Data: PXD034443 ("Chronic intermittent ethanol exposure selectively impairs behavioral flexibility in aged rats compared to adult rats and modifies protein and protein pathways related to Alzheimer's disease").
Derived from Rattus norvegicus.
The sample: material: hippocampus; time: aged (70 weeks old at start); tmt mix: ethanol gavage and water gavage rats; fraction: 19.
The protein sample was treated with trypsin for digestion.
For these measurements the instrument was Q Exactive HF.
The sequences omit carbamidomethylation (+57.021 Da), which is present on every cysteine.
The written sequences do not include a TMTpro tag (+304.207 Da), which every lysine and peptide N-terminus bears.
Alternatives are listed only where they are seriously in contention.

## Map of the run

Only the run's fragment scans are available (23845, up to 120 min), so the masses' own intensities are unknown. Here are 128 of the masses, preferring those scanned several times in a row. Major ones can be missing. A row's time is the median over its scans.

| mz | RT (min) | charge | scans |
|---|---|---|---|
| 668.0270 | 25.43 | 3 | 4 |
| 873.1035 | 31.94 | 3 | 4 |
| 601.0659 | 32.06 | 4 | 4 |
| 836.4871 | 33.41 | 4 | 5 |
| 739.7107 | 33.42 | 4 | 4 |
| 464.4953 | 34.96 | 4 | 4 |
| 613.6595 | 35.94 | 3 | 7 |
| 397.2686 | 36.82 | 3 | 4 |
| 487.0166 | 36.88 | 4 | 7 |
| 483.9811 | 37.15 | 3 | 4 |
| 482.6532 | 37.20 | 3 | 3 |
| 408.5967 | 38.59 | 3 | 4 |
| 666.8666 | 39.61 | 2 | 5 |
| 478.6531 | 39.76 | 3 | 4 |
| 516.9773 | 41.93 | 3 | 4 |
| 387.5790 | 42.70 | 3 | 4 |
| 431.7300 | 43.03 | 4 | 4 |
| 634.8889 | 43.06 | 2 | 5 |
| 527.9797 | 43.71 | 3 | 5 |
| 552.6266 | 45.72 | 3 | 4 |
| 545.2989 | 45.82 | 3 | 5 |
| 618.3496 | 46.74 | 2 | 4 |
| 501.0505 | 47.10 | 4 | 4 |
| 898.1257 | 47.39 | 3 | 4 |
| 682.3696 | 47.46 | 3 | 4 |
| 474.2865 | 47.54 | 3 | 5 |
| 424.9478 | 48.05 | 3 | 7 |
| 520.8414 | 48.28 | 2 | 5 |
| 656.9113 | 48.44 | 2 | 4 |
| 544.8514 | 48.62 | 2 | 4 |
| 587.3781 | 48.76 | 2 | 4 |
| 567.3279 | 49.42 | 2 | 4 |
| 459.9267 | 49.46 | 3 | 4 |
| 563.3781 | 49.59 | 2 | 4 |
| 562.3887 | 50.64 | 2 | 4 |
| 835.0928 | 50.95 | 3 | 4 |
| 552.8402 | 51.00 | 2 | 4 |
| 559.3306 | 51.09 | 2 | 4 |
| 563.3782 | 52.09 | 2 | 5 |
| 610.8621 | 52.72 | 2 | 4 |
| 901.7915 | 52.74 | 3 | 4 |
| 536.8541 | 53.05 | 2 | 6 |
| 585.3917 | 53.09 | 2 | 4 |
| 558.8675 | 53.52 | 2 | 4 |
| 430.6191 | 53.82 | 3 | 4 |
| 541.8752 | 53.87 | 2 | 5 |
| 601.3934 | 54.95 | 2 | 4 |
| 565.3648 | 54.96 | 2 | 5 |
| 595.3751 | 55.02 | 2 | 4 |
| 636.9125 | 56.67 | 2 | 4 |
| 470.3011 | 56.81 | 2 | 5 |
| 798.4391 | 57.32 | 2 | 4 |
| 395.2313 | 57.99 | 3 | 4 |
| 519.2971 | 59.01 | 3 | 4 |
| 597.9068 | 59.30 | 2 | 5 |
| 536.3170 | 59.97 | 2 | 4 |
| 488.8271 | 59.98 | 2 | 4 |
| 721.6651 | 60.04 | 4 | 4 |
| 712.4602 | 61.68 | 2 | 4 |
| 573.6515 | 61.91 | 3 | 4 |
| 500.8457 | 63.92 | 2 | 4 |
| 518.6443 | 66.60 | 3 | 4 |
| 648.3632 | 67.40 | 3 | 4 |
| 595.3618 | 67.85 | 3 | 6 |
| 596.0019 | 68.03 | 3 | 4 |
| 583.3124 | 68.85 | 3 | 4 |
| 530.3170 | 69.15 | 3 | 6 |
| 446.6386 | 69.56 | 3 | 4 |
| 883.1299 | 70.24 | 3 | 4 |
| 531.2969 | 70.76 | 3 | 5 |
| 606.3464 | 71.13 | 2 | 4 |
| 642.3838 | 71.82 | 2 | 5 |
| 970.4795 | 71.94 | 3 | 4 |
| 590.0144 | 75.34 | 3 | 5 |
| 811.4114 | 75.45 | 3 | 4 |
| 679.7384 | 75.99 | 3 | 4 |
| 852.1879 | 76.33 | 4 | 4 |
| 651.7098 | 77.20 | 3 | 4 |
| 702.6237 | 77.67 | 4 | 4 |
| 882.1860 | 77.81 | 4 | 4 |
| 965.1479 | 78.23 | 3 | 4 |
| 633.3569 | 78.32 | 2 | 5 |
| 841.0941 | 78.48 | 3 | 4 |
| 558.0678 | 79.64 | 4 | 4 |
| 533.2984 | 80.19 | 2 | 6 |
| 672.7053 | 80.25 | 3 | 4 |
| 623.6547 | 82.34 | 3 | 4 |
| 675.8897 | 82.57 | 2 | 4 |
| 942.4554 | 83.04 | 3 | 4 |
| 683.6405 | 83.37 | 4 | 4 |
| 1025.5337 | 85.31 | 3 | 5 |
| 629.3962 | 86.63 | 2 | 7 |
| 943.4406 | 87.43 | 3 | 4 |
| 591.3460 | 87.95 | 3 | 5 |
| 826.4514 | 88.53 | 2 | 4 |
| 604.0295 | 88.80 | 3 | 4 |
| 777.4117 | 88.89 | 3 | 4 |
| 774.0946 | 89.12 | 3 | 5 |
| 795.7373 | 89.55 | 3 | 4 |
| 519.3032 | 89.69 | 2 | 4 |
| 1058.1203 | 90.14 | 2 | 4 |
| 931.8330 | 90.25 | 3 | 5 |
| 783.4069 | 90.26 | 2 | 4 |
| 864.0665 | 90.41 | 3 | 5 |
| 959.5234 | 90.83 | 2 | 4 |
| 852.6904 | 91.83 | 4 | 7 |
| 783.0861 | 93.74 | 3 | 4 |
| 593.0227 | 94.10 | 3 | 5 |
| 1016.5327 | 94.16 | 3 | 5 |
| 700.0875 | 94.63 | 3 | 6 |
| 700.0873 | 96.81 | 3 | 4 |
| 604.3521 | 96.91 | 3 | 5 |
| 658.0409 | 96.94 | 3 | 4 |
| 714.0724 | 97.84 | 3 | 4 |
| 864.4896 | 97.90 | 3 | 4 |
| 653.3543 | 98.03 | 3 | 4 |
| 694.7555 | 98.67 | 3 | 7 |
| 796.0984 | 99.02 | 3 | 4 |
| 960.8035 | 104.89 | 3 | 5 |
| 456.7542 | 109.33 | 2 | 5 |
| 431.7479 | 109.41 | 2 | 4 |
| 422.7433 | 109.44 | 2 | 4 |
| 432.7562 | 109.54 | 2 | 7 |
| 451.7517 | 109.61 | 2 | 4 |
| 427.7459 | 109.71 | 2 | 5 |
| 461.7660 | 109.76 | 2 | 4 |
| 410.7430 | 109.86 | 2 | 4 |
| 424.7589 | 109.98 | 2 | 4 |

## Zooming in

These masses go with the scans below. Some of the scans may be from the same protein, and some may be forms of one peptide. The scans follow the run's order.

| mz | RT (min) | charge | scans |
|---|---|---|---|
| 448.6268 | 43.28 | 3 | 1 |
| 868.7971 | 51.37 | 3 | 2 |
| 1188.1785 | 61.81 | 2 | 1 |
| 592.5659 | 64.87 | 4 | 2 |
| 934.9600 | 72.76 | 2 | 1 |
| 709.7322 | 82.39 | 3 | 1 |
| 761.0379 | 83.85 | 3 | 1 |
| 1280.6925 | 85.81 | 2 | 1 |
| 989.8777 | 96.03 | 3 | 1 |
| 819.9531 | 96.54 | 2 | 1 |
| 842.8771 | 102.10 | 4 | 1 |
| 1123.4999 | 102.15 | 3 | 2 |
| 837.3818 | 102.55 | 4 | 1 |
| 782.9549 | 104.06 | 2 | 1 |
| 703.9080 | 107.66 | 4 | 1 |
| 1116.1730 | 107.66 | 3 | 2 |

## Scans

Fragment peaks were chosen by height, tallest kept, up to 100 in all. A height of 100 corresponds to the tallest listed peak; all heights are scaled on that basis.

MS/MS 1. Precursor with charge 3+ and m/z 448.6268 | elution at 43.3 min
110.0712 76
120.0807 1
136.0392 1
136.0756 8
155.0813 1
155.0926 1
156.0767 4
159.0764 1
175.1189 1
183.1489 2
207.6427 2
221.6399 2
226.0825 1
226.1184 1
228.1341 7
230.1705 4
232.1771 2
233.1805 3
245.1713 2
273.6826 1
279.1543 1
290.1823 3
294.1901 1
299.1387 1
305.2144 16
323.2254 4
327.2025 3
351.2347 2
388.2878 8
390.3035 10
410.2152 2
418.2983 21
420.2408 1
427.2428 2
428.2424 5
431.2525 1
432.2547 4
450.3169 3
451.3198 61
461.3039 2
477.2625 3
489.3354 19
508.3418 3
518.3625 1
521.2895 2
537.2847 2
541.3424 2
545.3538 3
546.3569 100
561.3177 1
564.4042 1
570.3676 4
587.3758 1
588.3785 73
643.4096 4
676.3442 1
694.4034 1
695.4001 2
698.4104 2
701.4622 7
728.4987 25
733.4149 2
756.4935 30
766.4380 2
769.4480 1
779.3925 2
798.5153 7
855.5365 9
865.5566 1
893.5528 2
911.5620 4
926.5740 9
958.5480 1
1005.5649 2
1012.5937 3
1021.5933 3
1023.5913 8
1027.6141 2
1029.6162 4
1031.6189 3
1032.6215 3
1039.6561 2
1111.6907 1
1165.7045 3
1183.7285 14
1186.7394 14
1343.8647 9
Possible sequences:
1. LAGPLHK - very high, 99%
Identified fragments: 110.0712 imm(H), 155.0813 internal GP, 226.1184 internal AGP, 305.2144 cleaved tag, 351.2347 y3^2, 390.3035 a1, 418.2983 b1, 451.3198 y1, 489.3354 b2, 518.3625 a3, 546.3569 b3, 570.3676 y2-H2O, 588.3785 y2, 643.4096 b4, 701.4622 y3, 728.4987 a5, 756.4935 b5, 798.5153 y4, 855.5365 y5, 865.5566 a6, 893.5528 b6, 926.5740 y6, 1343.8647 precursor

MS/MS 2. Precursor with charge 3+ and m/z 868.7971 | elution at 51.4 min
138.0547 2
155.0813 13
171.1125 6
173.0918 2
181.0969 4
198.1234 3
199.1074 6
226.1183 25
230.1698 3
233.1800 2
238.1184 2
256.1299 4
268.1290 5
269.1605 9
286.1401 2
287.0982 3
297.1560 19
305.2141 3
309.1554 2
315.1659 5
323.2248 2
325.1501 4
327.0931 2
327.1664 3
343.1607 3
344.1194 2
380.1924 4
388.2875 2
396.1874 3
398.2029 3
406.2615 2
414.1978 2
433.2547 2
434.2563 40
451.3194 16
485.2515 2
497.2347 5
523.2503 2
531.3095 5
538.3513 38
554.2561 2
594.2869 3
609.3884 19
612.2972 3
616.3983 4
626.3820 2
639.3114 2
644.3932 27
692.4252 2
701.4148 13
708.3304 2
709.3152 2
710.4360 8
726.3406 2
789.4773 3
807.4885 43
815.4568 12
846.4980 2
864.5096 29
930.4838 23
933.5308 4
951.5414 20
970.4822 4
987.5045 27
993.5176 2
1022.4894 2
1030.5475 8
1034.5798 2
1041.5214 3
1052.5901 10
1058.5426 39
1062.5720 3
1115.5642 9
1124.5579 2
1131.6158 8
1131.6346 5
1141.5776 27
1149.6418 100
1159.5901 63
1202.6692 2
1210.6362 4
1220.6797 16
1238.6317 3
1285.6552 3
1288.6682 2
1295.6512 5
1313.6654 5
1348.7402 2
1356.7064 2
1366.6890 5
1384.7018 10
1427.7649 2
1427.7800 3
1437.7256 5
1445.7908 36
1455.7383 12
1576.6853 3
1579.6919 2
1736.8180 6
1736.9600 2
Possible sequences:
1. EPLGNDGATPGAAPTSGPTASK - very high, 99%
Identified fragments: 155.0813 internal PG, 171.1125 internal LG, 173.0918 internal AT, 181.0969 internal TP-H2O, 199.1074 internal TP, 226.1183 internal PGA, 238.1184 internal TPG-H2O, 256.1299 internal TPG, 268.1290 internal PTS-H2O, 286.1401 internal PTS, 287.0982 internal GND, 297.1560 internal PGAA, 305.2141 cleaved tag, 327.1664 internal GATP, 343.1607 internal PTSG, 344.1194 internal GNDG, 406.2615 a1, 434.2563 b1, 451.3194 y1, 497.2347 internal PLGND, 531.3095 b2, 538.3513 y2, 554.2561 internal PLGNDG, 609.3884 y3, 616.3983 a3, 626.3820 b3-H2O, 644.3932 b3, 692.4252 y4-H2O, 701.4148 b4, 710.4360 y4, 789.4773 y5-H2O, 807.4885 y5, 815.4568 b5, 846.4980 y6-H2O, 864.5096 y6, 930.4838 b6, 933.5308 y7-H2O, 951.5414 y7, 970.4822 b7-NH3, 987.5045 b7, 1030.5475 a8, 1034.5798 y8-H2O, 1041.5214 b8-NH3, 1052.5901 y8, 1058.5426 b8, 1131.6346 y9-H2O, 1141.5776 b9-H2O, 1149.6418 y9, 1159.5901 b9, 1202.6692 y10-H2O, 1220.6797 y10, 1238.6317 b10-H2O, 1295.6512 b11-H2O, 1313.6654 b11, 1348.7402 y12, 1356.7064 a12, 1366.6890 b12-H2O, 1384.7018 b12, 1427.7800 y13-H2O, 1437.7256 b13-H2O, 1445.7908 y13, 1455.7383 b13

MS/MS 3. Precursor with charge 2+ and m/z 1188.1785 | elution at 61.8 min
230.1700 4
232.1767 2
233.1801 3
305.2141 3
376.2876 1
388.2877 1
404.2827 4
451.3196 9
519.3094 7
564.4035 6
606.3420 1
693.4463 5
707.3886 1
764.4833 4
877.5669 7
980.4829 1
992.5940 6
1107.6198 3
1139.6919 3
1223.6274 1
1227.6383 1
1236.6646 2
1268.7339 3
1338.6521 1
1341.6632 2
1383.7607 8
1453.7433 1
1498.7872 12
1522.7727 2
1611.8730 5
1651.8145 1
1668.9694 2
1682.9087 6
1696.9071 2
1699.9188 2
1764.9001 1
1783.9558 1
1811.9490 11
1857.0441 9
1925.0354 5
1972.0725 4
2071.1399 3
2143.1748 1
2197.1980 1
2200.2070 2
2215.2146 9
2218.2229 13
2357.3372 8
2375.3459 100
Possible sequences:
1. VDSTKEDDLAELK - very high, 99%
Identified fragments: 305.2141 cleaved tag, 376.2876 a1, 404.2827 b1, 451.3196 y1, 519.3094 b2, 564.4035 y2, 606.3420 b3, 693.4463 y3, 707.3886 b4, 764.4833 y4, 877.5669 y5, 992.5940 y6, 1107.6198 y7, 1139.6919 b5, 1236.6646 y8, 1268.7339 b6, 1383.7607 b7, 1498.7872 b8, 1611.8730 b9, 1668.9694 y9, 1682.9087 b10, 1783.9558 a11, 1811.9490 b11, 1857.0441 y11, 1925.0354 b12, 1972.0725 y12, 2375.3459 precursor

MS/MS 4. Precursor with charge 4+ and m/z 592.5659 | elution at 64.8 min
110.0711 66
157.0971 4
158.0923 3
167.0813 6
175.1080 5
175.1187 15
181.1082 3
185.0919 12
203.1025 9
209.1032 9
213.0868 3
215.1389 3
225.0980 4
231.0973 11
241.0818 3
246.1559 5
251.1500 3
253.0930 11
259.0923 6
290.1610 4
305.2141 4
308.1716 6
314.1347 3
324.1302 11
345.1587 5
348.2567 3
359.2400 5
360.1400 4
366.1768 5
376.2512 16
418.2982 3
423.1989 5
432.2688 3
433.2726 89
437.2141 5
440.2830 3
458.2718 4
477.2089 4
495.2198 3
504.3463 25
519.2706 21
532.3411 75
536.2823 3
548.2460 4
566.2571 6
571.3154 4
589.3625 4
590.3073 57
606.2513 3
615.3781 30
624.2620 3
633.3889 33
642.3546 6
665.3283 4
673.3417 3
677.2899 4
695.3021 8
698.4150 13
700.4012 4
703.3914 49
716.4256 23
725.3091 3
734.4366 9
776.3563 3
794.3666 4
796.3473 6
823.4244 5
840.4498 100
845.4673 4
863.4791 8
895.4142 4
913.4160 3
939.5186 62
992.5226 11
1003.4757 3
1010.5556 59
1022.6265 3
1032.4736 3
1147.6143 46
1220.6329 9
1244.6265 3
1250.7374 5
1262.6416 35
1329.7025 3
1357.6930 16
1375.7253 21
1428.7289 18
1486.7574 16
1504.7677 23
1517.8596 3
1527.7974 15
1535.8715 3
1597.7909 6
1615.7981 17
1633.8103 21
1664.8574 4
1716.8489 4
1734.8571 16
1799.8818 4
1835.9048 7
Possible sequences:
1. AGVTTEEIDHAVHLACIAR - very high, 99%
Identified fragments: 110.0711 imm(H), 157.0971 internal GV, 158.0923 y1-NH3, 175.1080 internal TT-CO, 175.1187 y1, 181.1082 internal HA-CO, 185.0919 internal TT-H2O, 203.1025 internal TT, 209.1032 internal HA, 213.0868 internal TE-H2O, 225.0980 internal DH-CO, 231.0973 internal TE, 241.0818 internal EE-H2O, 246.1559 y2, 251.1500 internal HL, 253.0930 internal DH, 259.0923 internal EE, 305.2141 cleaved tag, 308.1716 internal HAV, 324.1302 internal DHA, 345.1587 internal LAC, 348.2567 a1, 359.2400 y3, 360.1400 internal TEE, 366.1768 internal IDH, 376.2512 b1, 423.1989 internal DHAV, 433.2726 b2, 437.2141 internal IDHA, 495.2198 internal EIDH, 504.3463 a3, 519.2706 y4, 532.3411 b3, 590.3073 y5, 615.3781 b4-H2O, 633.3889 b4, 703.3914 y6, 716.4256 b5-H2O, 734.4366 b5, 823.4244 y7-NH3, 840.4498 y7, 845.4673 b6-H2O, 863.4791 b6, 939.5186 y8, 992.5226 b7, 1010.5556 y9, 1147.6143 y10, 1220.6329 b9, 1244.6265 y11-H2O, 1262.6416 y11, 1329.7025 a10, 1357.6930 b10, 1375.7253 y12, 1428.7289 b11, 1486.7574 y13-H2O, 1504.7677 y13, 1527.7974 b12, 1615.7981 y14-H2O, 1633.8103 y14, 1664.8574 b13, 1716.8489 y15-H2O, 1734.8571 y15, 1835.9048 y16

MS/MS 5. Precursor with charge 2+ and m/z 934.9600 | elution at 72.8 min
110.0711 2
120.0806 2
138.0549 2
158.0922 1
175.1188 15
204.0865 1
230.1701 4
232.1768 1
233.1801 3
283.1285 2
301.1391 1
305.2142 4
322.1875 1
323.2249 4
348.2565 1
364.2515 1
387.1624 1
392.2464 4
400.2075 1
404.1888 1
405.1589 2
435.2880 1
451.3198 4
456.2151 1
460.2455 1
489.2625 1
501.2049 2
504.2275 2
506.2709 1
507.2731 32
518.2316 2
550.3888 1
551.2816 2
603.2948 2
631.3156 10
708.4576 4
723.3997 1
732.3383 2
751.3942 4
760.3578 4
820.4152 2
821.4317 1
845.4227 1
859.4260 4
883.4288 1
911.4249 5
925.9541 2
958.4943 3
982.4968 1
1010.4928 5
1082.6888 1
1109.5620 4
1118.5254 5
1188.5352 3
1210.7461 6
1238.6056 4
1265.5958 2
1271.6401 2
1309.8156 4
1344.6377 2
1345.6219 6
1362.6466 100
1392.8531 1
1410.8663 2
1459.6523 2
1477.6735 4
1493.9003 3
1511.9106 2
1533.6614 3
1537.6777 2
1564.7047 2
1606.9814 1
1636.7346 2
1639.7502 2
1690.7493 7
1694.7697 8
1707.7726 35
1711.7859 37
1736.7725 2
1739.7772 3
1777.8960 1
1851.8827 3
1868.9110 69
Possible sequences:
1. SDPFCVVELNNDR - very high, 99%
Identified fragments: 120.0806 imm(F), 158.0922 y1-NH3, 175.1188 y1, 305.2142 cleaved tag, 364.2515 a1, 387.1624 y3-NH3, 392.2464 b1, 404.1888 y3, 405.1589 internal PFC, 489.2625 b2-H2O, 501.2049 y4-NH3, 504.2275 internal PFCV, 507.2731 b2, 518.2316 y4, 603.2948 internal PFCVV, 631.3156 y5, 723.3997 a4, 732.3383 internal PFCVVE, 751.3942 b4, 760.3578 y6, 859.4260 y7, 883.4288 a5, 911.4249 b5, 925.9541 precursor-H2O^2, 958.4943 y8, 982.4968 a6, 1010.4928 b6, 1109.5620 b7, 1118.5254 y9, 1238.6056 b8, 1265.5958 y10, 1344.6377 y11-H2O, 1345.6219 y11-NH3, 1362.6466 y11, 1459.6523 y12-H2O, 1477.6735 y12, 1868.9110 precursor

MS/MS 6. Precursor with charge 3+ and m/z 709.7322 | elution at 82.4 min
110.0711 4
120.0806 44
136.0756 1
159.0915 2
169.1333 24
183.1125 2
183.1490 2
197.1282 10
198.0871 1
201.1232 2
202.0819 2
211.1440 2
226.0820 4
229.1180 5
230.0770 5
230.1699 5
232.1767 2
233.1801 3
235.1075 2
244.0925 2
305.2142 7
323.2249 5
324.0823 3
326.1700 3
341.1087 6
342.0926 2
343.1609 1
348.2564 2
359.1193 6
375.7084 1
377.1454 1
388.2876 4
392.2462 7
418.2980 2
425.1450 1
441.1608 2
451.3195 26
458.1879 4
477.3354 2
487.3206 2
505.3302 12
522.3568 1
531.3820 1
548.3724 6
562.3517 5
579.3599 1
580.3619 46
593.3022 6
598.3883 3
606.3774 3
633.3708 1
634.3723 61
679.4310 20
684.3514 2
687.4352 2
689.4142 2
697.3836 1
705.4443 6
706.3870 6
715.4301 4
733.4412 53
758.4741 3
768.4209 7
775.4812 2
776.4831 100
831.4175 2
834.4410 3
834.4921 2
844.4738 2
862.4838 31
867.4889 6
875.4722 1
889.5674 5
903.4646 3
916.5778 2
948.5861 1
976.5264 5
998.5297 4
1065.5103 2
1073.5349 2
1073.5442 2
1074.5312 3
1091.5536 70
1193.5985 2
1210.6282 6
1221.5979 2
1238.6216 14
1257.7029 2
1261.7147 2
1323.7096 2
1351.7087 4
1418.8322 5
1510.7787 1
Possible sequences:
1. SIEVENDFLPVEK - very high, 99%
Identified fragments: 120.0806 imm(F), 169.1333 internal PV-CO, 183.1490 internal LP-CO, 197.1282 internal PV, 201.1232 internal EV-CO, 202.0819 internal ND-CO, 211.1440 internal LP, 226.0820 internal EN-H2O, 229.1180 internal EV, 230.0770 internal ND, 244.0925 internal EN, 305.2142 cleaved tag, 326.1700 internal PVE, 341.1087 internal END-H2O, 343.1609 internal VEN, 359.1193 internal END, 377.1454 internal NDF, 392.2462 b1, 451.3195 y1, 458.1879 internal VEND, 477.3354 a2, 487.3206 b2-H2O, 505.3302 b2, 562.3517 y2-H2O, 580.3619 y2, 606.3774 a3, 634.3723 b3, 679.4310 y3, 705.4443 a4, 715.4301 b4-H2O, 733.4412 b4, 758.4741 y4-H2O, 776.4831 y4, 834.4921 a5, 844.4738 b5-H2O, 862.4838 b5, 889.5674 y5, 976.5264 b6, 1073.5442 b7-H2O, 1074.5312 b7-NH3, 1091.5536 b7, 1210.6282 a8, 1221.5979 b8-NH3, 1238.6216 b8, 1323.7096 a9, 1351.7087 b9

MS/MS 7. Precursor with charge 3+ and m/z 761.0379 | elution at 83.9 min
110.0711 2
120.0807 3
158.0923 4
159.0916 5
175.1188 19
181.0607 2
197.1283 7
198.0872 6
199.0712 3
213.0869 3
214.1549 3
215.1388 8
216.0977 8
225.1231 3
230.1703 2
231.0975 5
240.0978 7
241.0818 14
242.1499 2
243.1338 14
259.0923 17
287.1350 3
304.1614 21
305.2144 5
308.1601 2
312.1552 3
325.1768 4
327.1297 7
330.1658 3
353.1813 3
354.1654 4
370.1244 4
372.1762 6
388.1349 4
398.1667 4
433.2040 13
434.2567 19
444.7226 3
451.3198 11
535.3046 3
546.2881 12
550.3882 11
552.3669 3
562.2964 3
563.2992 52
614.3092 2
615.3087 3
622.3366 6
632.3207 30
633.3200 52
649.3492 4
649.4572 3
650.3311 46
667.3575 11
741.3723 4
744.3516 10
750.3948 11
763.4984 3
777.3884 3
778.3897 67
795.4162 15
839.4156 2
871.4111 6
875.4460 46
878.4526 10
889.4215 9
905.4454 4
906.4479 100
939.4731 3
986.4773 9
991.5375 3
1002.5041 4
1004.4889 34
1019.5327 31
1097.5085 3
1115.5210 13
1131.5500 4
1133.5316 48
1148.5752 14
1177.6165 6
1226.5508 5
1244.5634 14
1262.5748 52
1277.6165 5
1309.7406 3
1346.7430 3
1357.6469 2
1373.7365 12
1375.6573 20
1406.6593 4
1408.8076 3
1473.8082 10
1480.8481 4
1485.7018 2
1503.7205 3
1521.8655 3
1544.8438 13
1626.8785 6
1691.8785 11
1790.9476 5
Possible sequences:
1. EESQQLEEELESLEER - very high, 99%
Identified fragments: 158.0923 y1-NH3, 175.1188 y1, 198.0872 internal SQ-H2O, 214.1549 internal QL-CO, 215.1388 internal LE-CO, 216.0977 internal SQ, 225.1231 internal LE-H2O, 231.0975 internal EE-CO, 241.0818 internal EE-H2O, 242.1499 internal QL, 243.1338 internal LE, 259.0923 internal EE, 287.1350 y2-NH3, 304.1614 y2, 305.2144 cleaved tag, 308.1601 y5-H2O^2, 312.1552 internal LES-H2O, 330.1658 internal LES, 354.1654 internal LEE-H2O, 370.1244 internal EEE-H2O, 372.1762 internal LEE, 388.1349 internal EEE, 433.2040 y3, 434.2567 b1, 535.3046 a2, 546.2881 y4, 563.2992 b2, 615.3087 y5-H2O, 622.3366 a3, 632.3207 b3-H2O, 633.3200 y5, 650.3311 b3, 744.3516 y6-H2O, 750.3948 a4, 778.3897 b4, 875.4460 y7, 878.4526 a5, 889.4215 b5-NH3, 906.4479 b5, 986.4773 y8-H2O, 991.5375 a6, 1002.5041 b6-NH3, 1004.4889 y8, 1019.5327 b6, 1115.5210 y9-H2O, 1131.5500 b7-NH3, 1133.5316 y9, 1148.5752 b7, 1244.5634 y10-H2O, 1262.5748 y10, 1277.6165 b8, 1357.6469 y11-H2O, 1375.6573 y11, 1406.6593 b9, 1485.7018 y12-H2O, 1503.7205 y12

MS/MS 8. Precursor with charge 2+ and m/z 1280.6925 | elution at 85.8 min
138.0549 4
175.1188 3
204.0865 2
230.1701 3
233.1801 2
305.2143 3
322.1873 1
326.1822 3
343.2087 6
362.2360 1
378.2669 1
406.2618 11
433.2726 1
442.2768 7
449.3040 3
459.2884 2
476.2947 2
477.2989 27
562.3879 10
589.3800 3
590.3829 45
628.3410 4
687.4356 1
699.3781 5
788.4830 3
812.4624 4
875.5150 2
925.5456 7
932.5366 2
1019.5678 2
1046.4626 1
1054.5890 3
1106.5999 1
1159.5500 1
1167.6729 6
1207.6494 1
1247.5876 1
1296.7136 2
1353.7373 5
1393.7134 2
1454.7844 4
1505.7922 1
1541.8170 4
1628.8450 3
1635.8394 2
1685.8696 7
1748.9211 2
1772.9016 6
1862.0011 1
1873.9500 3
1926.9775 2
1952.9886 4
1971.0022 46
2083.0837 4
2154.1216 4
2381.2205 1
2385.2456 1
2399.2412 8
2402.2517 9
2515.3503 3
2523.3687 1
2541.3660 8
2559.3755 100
Possible sequences:
1. TALPTSGSSTGELELLAGEVPAR - very high, 99%
Identified fragments: 175.1188 y1, 305.2143 cleaved tag, 326.1822 y3-NH3, 343.2087 y3, 378.2669 a1, 406.2618 b1, 442.2768 y4, 449.3040 a2, 459.2884 b2-H2O, 477.2989 b2, 562.3879 a3, 590.3829 b3, 628.3410 y6, 687.4356 b4, 699.3781 y7, 788.4830 b5, 812.4624 y8, 875.5150 b6, 925.5456 y9, 932.5366 b7, 1019.5678 b8, 1054.5890 y10, 1106.5999 b9, 1167.6729 y11, 1207.6494 b10, 1296.7136 y12, 1353.7373 y13, 1393.7134 b12, 1454.7844 y14, 1541.8170 y15, 1628.8450 y16, 1635.8394 b14, 1685.8696 y17, 1748.9211 b15, 1772.9016 y18, 1862.0011 b16, 1873.9500 y19, 1952.9886 y20-H2O, 1971.0022 y20

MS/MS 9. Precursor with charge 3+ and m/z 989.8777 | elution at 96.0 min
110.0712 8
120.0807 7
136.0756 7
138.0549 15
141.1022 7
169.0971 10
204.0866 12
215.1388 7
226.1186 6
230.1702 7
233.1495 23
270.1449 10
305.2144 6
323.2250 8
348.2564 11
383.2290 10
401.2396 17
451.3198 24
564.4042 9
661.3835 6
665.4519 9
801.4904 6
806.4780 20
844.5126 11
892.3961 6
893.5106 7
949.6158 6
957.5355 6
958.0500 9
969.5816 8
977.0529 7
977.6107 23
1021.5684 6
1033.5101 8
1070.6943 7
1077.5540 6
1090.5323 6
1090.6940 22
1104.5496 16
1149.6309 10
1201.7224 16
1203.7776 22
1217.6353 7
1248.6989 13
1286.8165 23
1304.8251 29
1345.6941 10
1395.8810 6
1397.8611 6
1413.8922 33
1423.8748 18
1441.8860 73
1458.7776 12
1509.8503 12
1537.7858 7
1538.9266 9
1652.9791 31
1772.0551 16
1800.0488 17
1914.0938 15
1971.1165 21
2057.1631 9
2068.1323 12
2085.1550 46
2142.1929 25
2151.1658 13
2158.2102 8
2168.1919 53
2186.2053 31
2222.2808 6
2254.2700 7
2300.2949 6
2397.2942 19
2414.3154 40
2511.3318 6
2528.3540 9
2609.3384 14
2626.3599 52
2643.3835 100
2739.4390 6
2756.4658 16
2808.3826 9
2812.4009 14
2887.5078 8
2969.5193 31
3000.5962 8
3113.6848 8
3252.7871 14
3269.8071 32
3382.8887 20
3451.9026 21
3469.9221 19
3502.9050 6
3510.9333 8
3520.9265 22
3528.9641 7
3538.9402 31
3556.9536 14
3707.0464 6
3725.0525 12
Possible sequences:
1. EVQQDEALQLPQDLDYLTIK - high, 90%
Identified fragments: 136.0756 imm(Y), 305.2144 cleaved tag, 451.3198 y1, 564.4042 y2, 661.3835 b3, 665.4519 y3, 1033.5101 b6, 1104.5496 b7, 1217.6353 b8, 1345.6941 b9, 1458.7776 b10, 1509.8503 y10

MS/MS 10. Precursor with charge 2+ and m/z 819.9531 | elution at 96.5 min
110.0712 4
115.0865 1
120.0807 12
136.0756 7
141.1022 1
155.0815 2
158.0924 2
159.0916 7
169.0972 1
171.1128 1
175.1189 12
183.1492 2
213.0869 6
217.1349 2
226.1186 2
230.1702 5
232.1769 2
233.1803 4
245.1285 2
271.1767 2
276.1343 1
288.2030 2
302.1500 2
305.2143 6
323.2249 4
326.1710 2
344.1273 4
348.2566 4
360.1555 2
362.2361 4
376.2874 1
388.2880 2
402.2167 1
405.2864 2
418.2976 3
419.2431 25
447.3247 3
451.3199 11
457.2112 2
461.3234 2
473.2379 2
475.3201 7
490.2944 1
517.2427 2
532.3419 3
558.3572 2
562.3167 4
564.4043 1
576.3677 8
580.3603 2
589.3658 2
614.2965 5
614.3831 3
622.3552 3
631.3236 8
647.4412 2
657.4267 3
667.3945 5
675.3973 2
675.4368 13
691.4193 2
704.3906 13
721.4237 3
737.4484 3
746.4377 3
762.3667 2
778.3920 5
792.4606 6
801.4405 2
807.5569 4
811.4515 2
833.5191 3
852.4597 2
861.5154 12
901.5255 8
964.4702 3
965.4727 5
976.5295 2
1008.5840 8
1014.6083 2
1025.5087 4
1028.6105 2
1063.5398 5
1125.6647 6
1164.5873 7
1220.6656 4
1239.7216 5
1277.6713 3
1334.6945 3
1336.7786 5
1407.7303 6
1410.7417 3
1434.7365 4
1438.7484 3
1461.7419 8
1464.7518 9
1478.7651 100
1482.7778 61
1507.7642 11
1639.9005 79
Possible sequences:
1. GLTVWFPDMIR - very high, 99%
Identified fragments: 120.0807 imm(F), 158.0924 y1-NH3, 159.0916 imm(W), 175.1189 y1, 271.1767 y2-NH3, 288.2030 y2, 305.2143 cleaved tag, 344.1273 internal PDM, 360.1555 internal FPD, 362.2361 b1, 402.2167 y3-NH3, 419.2431 y3, 447.3247 a2, 457.2112 internal PDMI, 475.3201 b2, 517.2427 y4-NH3, 558.3572 b3-H2O, 576.3677 b3, 614.2965 y5-NH3, 631.3236 y5, 647.4412 a4, 657.4267 b4-H2O, 675.4368 b4, 778.3920 y6, 833.5191 a5, 861.5154 b5, 964.4702 y7, 1008.5840 b6, 1063.5398 y8, 1164.5873 y9, 1220.6656 b8, 1277.6713 y10

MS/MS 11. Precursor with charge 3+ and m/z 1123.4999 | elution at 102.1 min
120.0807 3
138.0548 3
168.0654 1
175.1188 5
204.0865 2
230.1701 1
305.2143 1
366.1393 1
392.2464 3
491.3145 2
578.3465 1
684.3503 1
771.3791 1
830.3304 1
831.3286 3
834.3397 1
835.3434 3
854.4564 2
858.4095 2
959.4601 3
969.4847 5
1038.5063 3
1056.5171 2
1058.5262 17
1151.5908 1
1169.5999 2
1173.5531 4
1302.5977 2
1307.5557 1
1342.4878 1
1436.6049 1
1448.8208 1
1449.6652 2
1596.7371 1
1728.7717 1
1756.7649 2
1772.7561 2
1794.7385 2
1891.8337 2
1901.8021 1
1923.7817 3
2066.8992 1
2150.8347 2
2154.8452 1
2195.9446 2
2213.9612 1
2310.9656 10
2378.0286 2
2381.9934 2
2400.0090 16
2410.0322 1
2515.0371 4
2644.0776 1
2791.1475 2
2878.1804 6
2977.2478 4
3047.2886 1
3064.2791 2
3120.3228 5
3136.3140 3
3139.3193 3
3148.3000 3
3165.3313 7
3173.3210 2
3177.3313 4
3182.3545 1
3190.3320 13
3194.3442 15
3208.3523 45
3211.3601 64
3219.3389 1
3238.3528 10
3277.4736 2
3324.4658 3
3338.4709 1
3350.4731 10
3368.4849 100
Possible sequences:
1. SVSFEDSLFEECYFEDVTSSNTFFR plus a sodium ion in place of a proton (+21.982 Da), site not determined - high, 90%
Identified fragments: 120.0807 imm(F), 175.1188 y1, 305.2143 cleaved tag, 392.2464 b1, 491.3145 b2, 578.3465 b3, 684.3503 y5, 771.3791 y6, 854.4564 b5, 858.4095 y7, 959.4601 y8, 969.4847 b6, 1038.5063 b7-H2O, 1056.5171 b7, 1058.5262 y9, 1151.5908 b8-H2O, 1169.5999 b8, 1173.5531 y10, 1302.5977 y11, 1449.6652 y12, 1596.7371 b11, 1728.7717 a12, 1756.7649 b12, 1772.7561 y14, 1923.7817 y15, 2066.8992 b14, 2195.9446 b15, 2310.9656 b16, 2381.9934 y19-H2O, 2400.0090 y19, 2410.0322 b17, 2515.0371 y20, 2644.0776 y21, 2791.1475 y22, 2878.1804 y23, 2977.2478 y24, 3047.2886 b23, 3177.3313 b24-NH3, 3368.4849 precursor

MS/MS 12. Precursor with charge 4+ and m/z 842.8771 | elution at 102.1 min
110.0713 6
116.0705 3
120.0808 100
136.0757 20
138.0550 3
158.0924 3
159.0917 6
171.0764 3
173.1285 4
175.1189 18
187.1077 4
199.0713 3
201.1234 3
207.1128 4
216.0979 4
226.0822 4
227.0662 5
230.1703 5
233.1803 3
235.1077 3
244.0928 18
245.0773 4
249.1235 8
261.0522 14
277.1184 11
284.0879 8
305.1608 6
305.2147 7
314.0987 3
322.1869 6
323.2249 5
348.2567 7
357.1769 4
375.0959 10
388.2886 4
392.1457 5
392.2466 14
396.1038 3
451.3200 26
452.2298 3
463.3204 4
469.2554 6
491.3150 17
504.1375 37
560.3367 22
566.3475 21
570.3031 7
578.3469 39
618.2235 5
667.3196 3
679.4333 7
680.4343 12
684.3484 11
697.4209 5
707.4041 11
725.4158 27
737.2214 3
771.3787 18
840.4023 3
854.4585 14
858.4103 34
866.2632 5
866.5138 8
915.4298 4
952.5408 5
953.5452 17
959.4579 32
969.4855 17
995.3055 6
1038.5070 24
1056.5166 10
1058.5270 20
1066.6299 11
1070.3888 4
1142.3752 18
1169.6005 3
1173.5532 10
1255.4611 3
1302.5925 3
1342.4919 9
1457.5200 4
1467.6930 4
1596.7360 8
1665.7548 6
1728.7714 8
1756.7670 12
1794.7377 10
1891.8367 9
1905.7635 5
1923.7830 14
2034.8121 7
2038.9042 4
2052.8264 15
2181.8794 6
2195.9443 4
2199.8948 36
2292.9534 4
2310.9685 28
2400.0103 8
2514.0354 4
The same neutral mass as scan 11, at another charge and at about the same time. The peaks in common include scan 11's y6, y7, y8, y9, y10, y11, y15 and y19.
Possible sequences:
1. SVSFEDSLFEECYFEDVTSSNTFFR plus a sodium ion in place of a proton (+21.982 Da), site not determined - high, 90%
Identified fragments: 120.0808 imm(F), 136.0757 imm(Y), 158.0924 y1-NH3, 173.1285 internal SL-CO, 175.1189 y1, 187.1077 internal VS, 201.1234 internal SL, 207.1128 internal SF-CO, 216.0979 internal NT, 227.0662 internal ED-H2O, 235.1077 internal SF, 245.0773 internal ED, 249.1235 internal TF, 277.1184 internal FE, 305.1608 y2-NH3, 305.2147 cleaved tag, 322.1869 y2, 392.1457 internal FED, 392.2466 b1, 452.2298 y3-NH3, 463.3204 a2, 469.2554 y3, 491.3150 b2, 560.3367 b3-H2O, 570.3031 y4, 578.3469 b3, 667.3196 y5-NH3, 684.3484 y5, 697.4209 a4, 707.4041 b4-H2O, 725.4158 b4, 771.3787 y6, 840.4023 y7-H2O, 854.4585 b5, 858.4103 y7, 959.4579 y8, 969.4855 b6, 1038.5070 b7-H2O, 1056.5166 b7, 1058.5270 y9, 1169.6005 b8, 1173.5532 y10, 1302.5925 y11, 1596.7360 b11, 1728.7714 a12, 1756.7670 b12, 1905.7635 y15-H2O, 1923.7830 y15, 2034.8121 y16-H2O, 2052.8264 y16, 2181.8794 y17-H2O, 2195.9443 b15, 2199.8948 y17, 2292.9534 b16-H2O, 2310.9685 b16, 2400.0103 y19

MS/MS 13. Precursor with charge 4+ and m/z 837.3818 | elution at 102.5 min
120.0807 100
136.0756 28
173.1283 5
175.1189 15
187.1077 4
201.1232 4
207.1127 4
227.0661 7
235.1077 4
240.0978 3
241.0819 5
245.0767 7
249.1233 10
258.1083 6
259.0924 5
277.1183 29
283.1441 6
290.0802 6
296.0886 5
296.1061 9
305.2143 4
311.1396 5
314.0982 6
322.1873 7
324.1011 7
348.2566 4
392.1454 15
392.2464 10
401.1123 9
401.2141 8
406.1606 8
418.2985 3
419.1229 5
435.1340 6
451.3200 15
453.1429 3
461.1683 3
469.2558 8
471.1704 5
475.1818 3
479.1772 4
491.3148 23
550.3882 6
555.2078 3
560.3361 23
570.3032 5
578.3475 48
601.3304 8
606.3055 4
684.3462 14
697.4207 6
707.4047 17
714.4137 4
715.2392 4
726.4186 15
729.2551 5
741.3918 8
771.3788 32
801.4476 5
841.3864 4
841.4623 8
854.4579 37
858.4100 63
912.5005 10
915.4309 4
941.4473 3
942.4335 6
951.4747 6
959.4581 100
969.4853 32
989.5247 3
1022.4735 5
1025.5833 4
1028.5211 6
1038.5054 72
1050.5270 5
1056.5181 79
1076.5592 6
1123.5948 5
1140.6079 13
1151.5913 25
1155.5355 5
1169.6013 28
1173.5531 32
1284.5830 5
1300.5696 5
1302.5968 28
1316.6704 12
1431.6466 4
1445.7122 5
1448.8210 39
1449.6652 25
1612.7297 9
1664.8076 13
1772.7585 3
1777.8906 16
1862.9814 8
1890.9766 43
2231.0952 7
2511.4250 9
Relative to scan 11, this peptide measures about 21.98 Da lighter. The peaks in common include that scan's y5, y6, y7, y8, y10, y11, y12 and y14.
Possible sequences:
1. SVSFEDSLFEECYFEDVTSSNTFFR - very high, 99%
Identified fragments: 120.0807 imm(F), 136.0756 imm(Y), 173.1283 internal SL-CO, 175.1189 y1, 187.1077 internal VS, 201.1232 internal SL, 207.1127 internal SF-CO, 227.0661 internal ED-H2O, 235.1077 internal SF, 241.0819 internal EE-H2O, 245.0767 internal ED, 249.1233 internal TF, 259.0924 internal EE, 277.1183 internal FE, 283.1441 internal YF-CO, 290.0802 internal EC, 296.1061 internal CY-CO, 305.2143 cleaved tag, 311.1396 internal YF, 322.1873 y2, 324.1011 internal CY, 392.1454 internal FED, 392.2464 b1, 401.1123 internal EEC-H2O, 406.1606 internal FEE, 419.1229 internal EEC, 435.1340 internal ECY-H2O, 453.1429 internal ECY, 469.2558 y3, 471.1704 internal CYF, 479.1772 internal SFED, 491.3148 b2, 555.2078 internal YFED, 560.3361 b3-H2O, 570.3032 y4, 578.3475 b3, 684.3462 y5, 707.4047 b4-H2O, 771.3788 y6, 841.3864 y7-NH3, 854.4579 b5, 858.4100 y7, 941.4473 y8-H2O, 942.4335 y8-NH3, 951.4747 b6-H2O, 959.4581 y8, 969.4853 b6, 1028.5211 a7, 1038.5054 b7-H2O, 1056.5181 b7, 1151.5913 b8-H2O, 1155.5355 y10-H2O, 1169.6013 b8, 1173.5531 y10, 1284.5830 y11-H2O, 1302.5968 y11, 1316.6704 b9, 1431.6466 y12-H2O, 1445.7122 b10, 1449.6652 y12, 1612.7297 y13, 1772.7585 y14

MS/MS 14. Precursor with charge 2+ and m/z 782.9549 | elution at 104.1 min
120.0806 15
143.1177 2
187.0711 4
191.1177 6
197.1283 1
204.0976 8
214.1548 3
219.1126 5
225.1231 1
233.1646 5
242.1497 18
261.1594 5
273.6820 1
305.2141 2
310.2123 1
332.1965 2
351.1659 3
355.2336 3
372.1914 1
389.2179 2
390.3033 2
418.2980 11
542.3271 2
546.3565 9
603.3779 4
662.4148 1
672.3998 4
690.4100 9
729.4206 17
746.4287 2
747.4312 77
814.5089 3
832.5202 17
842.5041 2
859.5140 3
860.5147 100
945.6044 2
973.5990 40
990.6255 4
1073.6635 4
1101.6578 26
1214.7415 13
Possible sequences:
1. IQGSGILQLFAN - very high, 99%
Identified fragments: 120.0806 imm(F), 187.0711 y2-NH3, 191.1177 internal FA-CO, 204.0976 y2, 214.1548 internal LQ-CO, 219.1126 internal FA, 233.1646 internal LF-CO, 242.1497 internal LQ, 261.1594 internal LF, 305.2141 cleaved tag, 332.1965 internal LFA, 351.1659 y3, 355.2336 internal ILQ, 389.2179 internal QLF, 390.3033 a1, 418.2980 b1, 546.3565 b2, 603.3779 b3, 662.4148 a4, 672.3998 b4-H2O, 690.4100 b4, 729.4206 b5-H2O, 747.4312 b5, 832.5202 a6, 842.5041 b6-H2O, 860.5147 b6, 945.6044 a7, 973.5990 b7, 1073.6635 a8, 1101.6578 b8, 1214.7415 b9

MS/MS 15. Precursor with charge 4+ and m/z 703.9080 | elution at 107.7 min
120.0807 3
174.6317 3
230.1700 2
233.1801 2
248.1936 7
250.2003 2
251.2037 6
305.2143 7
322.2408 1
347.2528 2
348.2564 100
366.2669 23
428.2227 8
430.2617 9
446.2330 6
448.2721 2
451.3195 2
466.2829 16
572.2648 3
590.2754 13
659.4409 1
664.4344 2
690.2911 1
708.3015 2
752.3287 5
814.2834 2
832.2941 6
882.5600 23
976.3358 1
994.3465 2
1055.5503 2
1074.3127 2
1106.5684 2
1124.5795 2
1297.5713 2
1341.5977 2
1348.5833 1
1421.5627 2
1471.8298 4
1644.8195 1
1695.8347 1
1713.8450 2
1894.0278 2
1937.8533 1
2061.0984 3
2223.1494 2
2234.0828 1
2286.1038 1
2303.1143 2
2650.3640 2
Possible sequences:
1. LQLVEAGLVECLLEIVQQK with a sodium ion in place of a proton (+21.982 Da); the site is not settled - very low, 25%
Identified fragments: 305.2143 cleaved tag, 451.3195 y1, 659.4409 b3, 1894.0278 b14

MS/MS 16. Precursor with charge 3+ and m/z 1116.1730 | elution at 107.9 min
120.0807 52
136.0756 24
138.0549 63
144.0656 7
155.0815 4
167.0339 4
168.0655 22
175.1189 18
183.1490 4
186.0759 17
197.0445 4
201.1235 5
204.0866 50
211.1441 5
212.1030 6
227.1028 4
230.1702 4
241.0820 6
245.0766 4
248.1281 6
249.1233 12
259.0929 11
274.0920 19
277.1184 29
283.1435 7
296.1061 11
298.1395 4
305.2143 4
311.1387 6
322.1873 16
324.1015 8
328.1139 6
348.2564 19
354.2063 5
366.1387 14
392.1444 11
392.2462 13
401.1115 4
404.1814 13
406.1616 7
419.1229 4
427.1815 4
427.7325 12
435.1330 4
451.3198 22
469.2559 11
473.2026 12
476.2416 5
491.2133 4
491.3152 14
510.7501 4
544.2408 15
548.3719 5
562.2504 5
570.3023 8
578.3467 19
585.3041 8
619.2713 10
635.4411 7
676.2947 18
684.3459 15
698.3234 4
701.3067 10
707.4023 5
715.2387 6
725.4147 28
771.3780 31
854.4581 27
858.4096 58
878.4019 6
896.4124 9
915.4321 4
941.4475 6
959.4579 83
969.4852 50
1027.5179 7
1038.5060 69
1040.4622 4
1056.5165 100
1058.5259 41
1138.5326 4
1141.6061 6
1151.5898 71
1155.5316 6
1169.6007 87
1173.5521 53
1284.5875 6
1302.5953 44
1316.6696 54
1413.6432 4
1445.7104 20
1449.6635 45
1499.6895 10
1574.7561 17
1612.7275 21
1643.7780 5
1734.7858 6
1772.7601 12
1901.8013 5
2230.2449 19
Same neutral mass as scan 13, at another charge, but 5 min later. Recurring here: that scan's y6, y7, y8, y10, y11, y12, y13 and y14.
Possible sequences:
1. SVSFEDSLFEECYFEDVTSSNTFFR - very high, 99%
Identified fragments: 120.0807 imm(F), 136.0756 imm(Y), 175.1189 y1, 201.1235 internal SL, 241.0820 internal EE-H2O, 245.0766 internal ED, 249.1233 internal TF, 259.0929 internal EE, 277.1184 internal FE, 283.1435 internal YF-CO, 296.1061 internal CY-CO, 305.2143 cleaved tag, 311.1387 internal YF, 322.1873 y2, 324.1015 internal CY, 392.1444 internal FED, 392.2462 b1, 401.1115 internal EEC-H2O, 406.1616 internal FEE, 419.1229 internal EEC, 469.2559 y3, 491.2133 internal FEDV, 491.3152 b2, 570.3023 y4, 578.3467 b3, 684.3459 y5, 707.4023 b4-H2O, 725.4147 b4, 771.3780 y6, 854.4581 b5, 858.4096 y7, 941.4475 y8-H2O, 959.4579 y8, 969.4852 b6, 1038.5060 b7-H2O, 1056.5165 b7, 1058.5259 y9, 1141.6061 a8, 1151.5898 b8-H2O, 1169.6007 b8, 1173.5521 y10, 1284.5875 y11-H2O, 1302.5953 y11, 1316.6696 b9, 1445.7104 b10, 1449.6635 y12, 1574.7561 b11, 1612.7275 y13, 1734.7858 b12, 1772.7601 y14, 1901.8013 y15

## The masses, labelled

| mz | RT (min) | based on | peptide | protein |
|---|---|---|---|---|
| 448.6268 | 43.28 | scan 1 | LAGPLHK | Ankmy2 |
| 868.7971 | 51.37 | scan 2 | EPLGNDGATPGAAPTSGPTASK | Vps11 |
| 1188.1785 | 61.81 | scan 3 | VDSTKEDDLAELK | Rap1gds1 |
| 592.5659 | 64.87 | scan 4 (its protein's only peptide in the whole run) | AGVTTEEIDHAVHLACIAR | Metap1 (rests on one peptide) |
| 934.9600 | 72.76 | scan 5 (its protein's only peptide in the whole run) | SDPFCVVELNNDR | Mctp1 (rests on one peptide) |
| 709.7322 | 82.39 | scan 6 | SIEVENDFLPVEK | Sh3kbp1 |
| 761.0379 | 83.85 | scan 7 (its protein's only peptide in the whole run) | EESQQLEEELESLEER | Mtmr7 (rests on one peptide) |
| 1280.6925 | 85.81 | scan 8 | TALPTSGSSTGELELLAGEVPAR | Epn1 |
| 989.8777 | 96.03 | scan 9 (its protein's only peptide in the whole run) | EVQQDEALQLPQDLDYLTIK | Mto1 (rests on one peptide) |
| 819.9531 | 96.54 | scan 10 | GLTVWFPDMIR | Sv2a (or a close relative) |
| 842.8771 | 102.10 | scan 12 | SVSFEDSLFEECYFEDVTSSNTFFR, carrying a sodium ion in place of a proton (+21.982 Da) at an undetermined site | Sv2a |
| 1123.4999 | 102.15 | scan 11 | SVSFEDSLFEECYFEDVTSSNTFFR and a sodium ion in place of a proton (+21.982 Da), position not fixed by the fragments | Sv2a |
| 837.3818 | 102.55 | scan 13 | SVSFEDSLFEECYFEDVTSSNTFFR | Sv2a |
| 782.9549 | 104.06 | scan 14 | IQGSGILQLFAN | Rap1gds1 |
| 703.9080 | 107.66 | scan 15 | LQLVEAGLVECLLEIVQQK and a sodium ion in place of a proton (+21.982 Da), position not fixed by the fragments (only a guess) | Rap1gds1, if the peptide is right |
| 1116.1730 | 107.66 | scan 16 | SVSFEDSLFEECYFEDVTSSNTFFR | Sv2a |

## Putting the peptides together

- Scans 3 and 14: 2 peptides of Rap1 GTPase-GDP dissociation stimulator 1 (Rap1gds1, F1M7Y3). These scans cover residues 45-56 and 229-241 of its 558 residues. Scan 15 may belong here too.
- Scans 10, 11, 12, 13 and 16: 2 peptides of Synaptic vesicle glycoprotein 2A (Sv2a, Q02563). These scans cover residues 463-473 and 523-547 of its 742 residues. 1 of the peptides could also come from a close relative.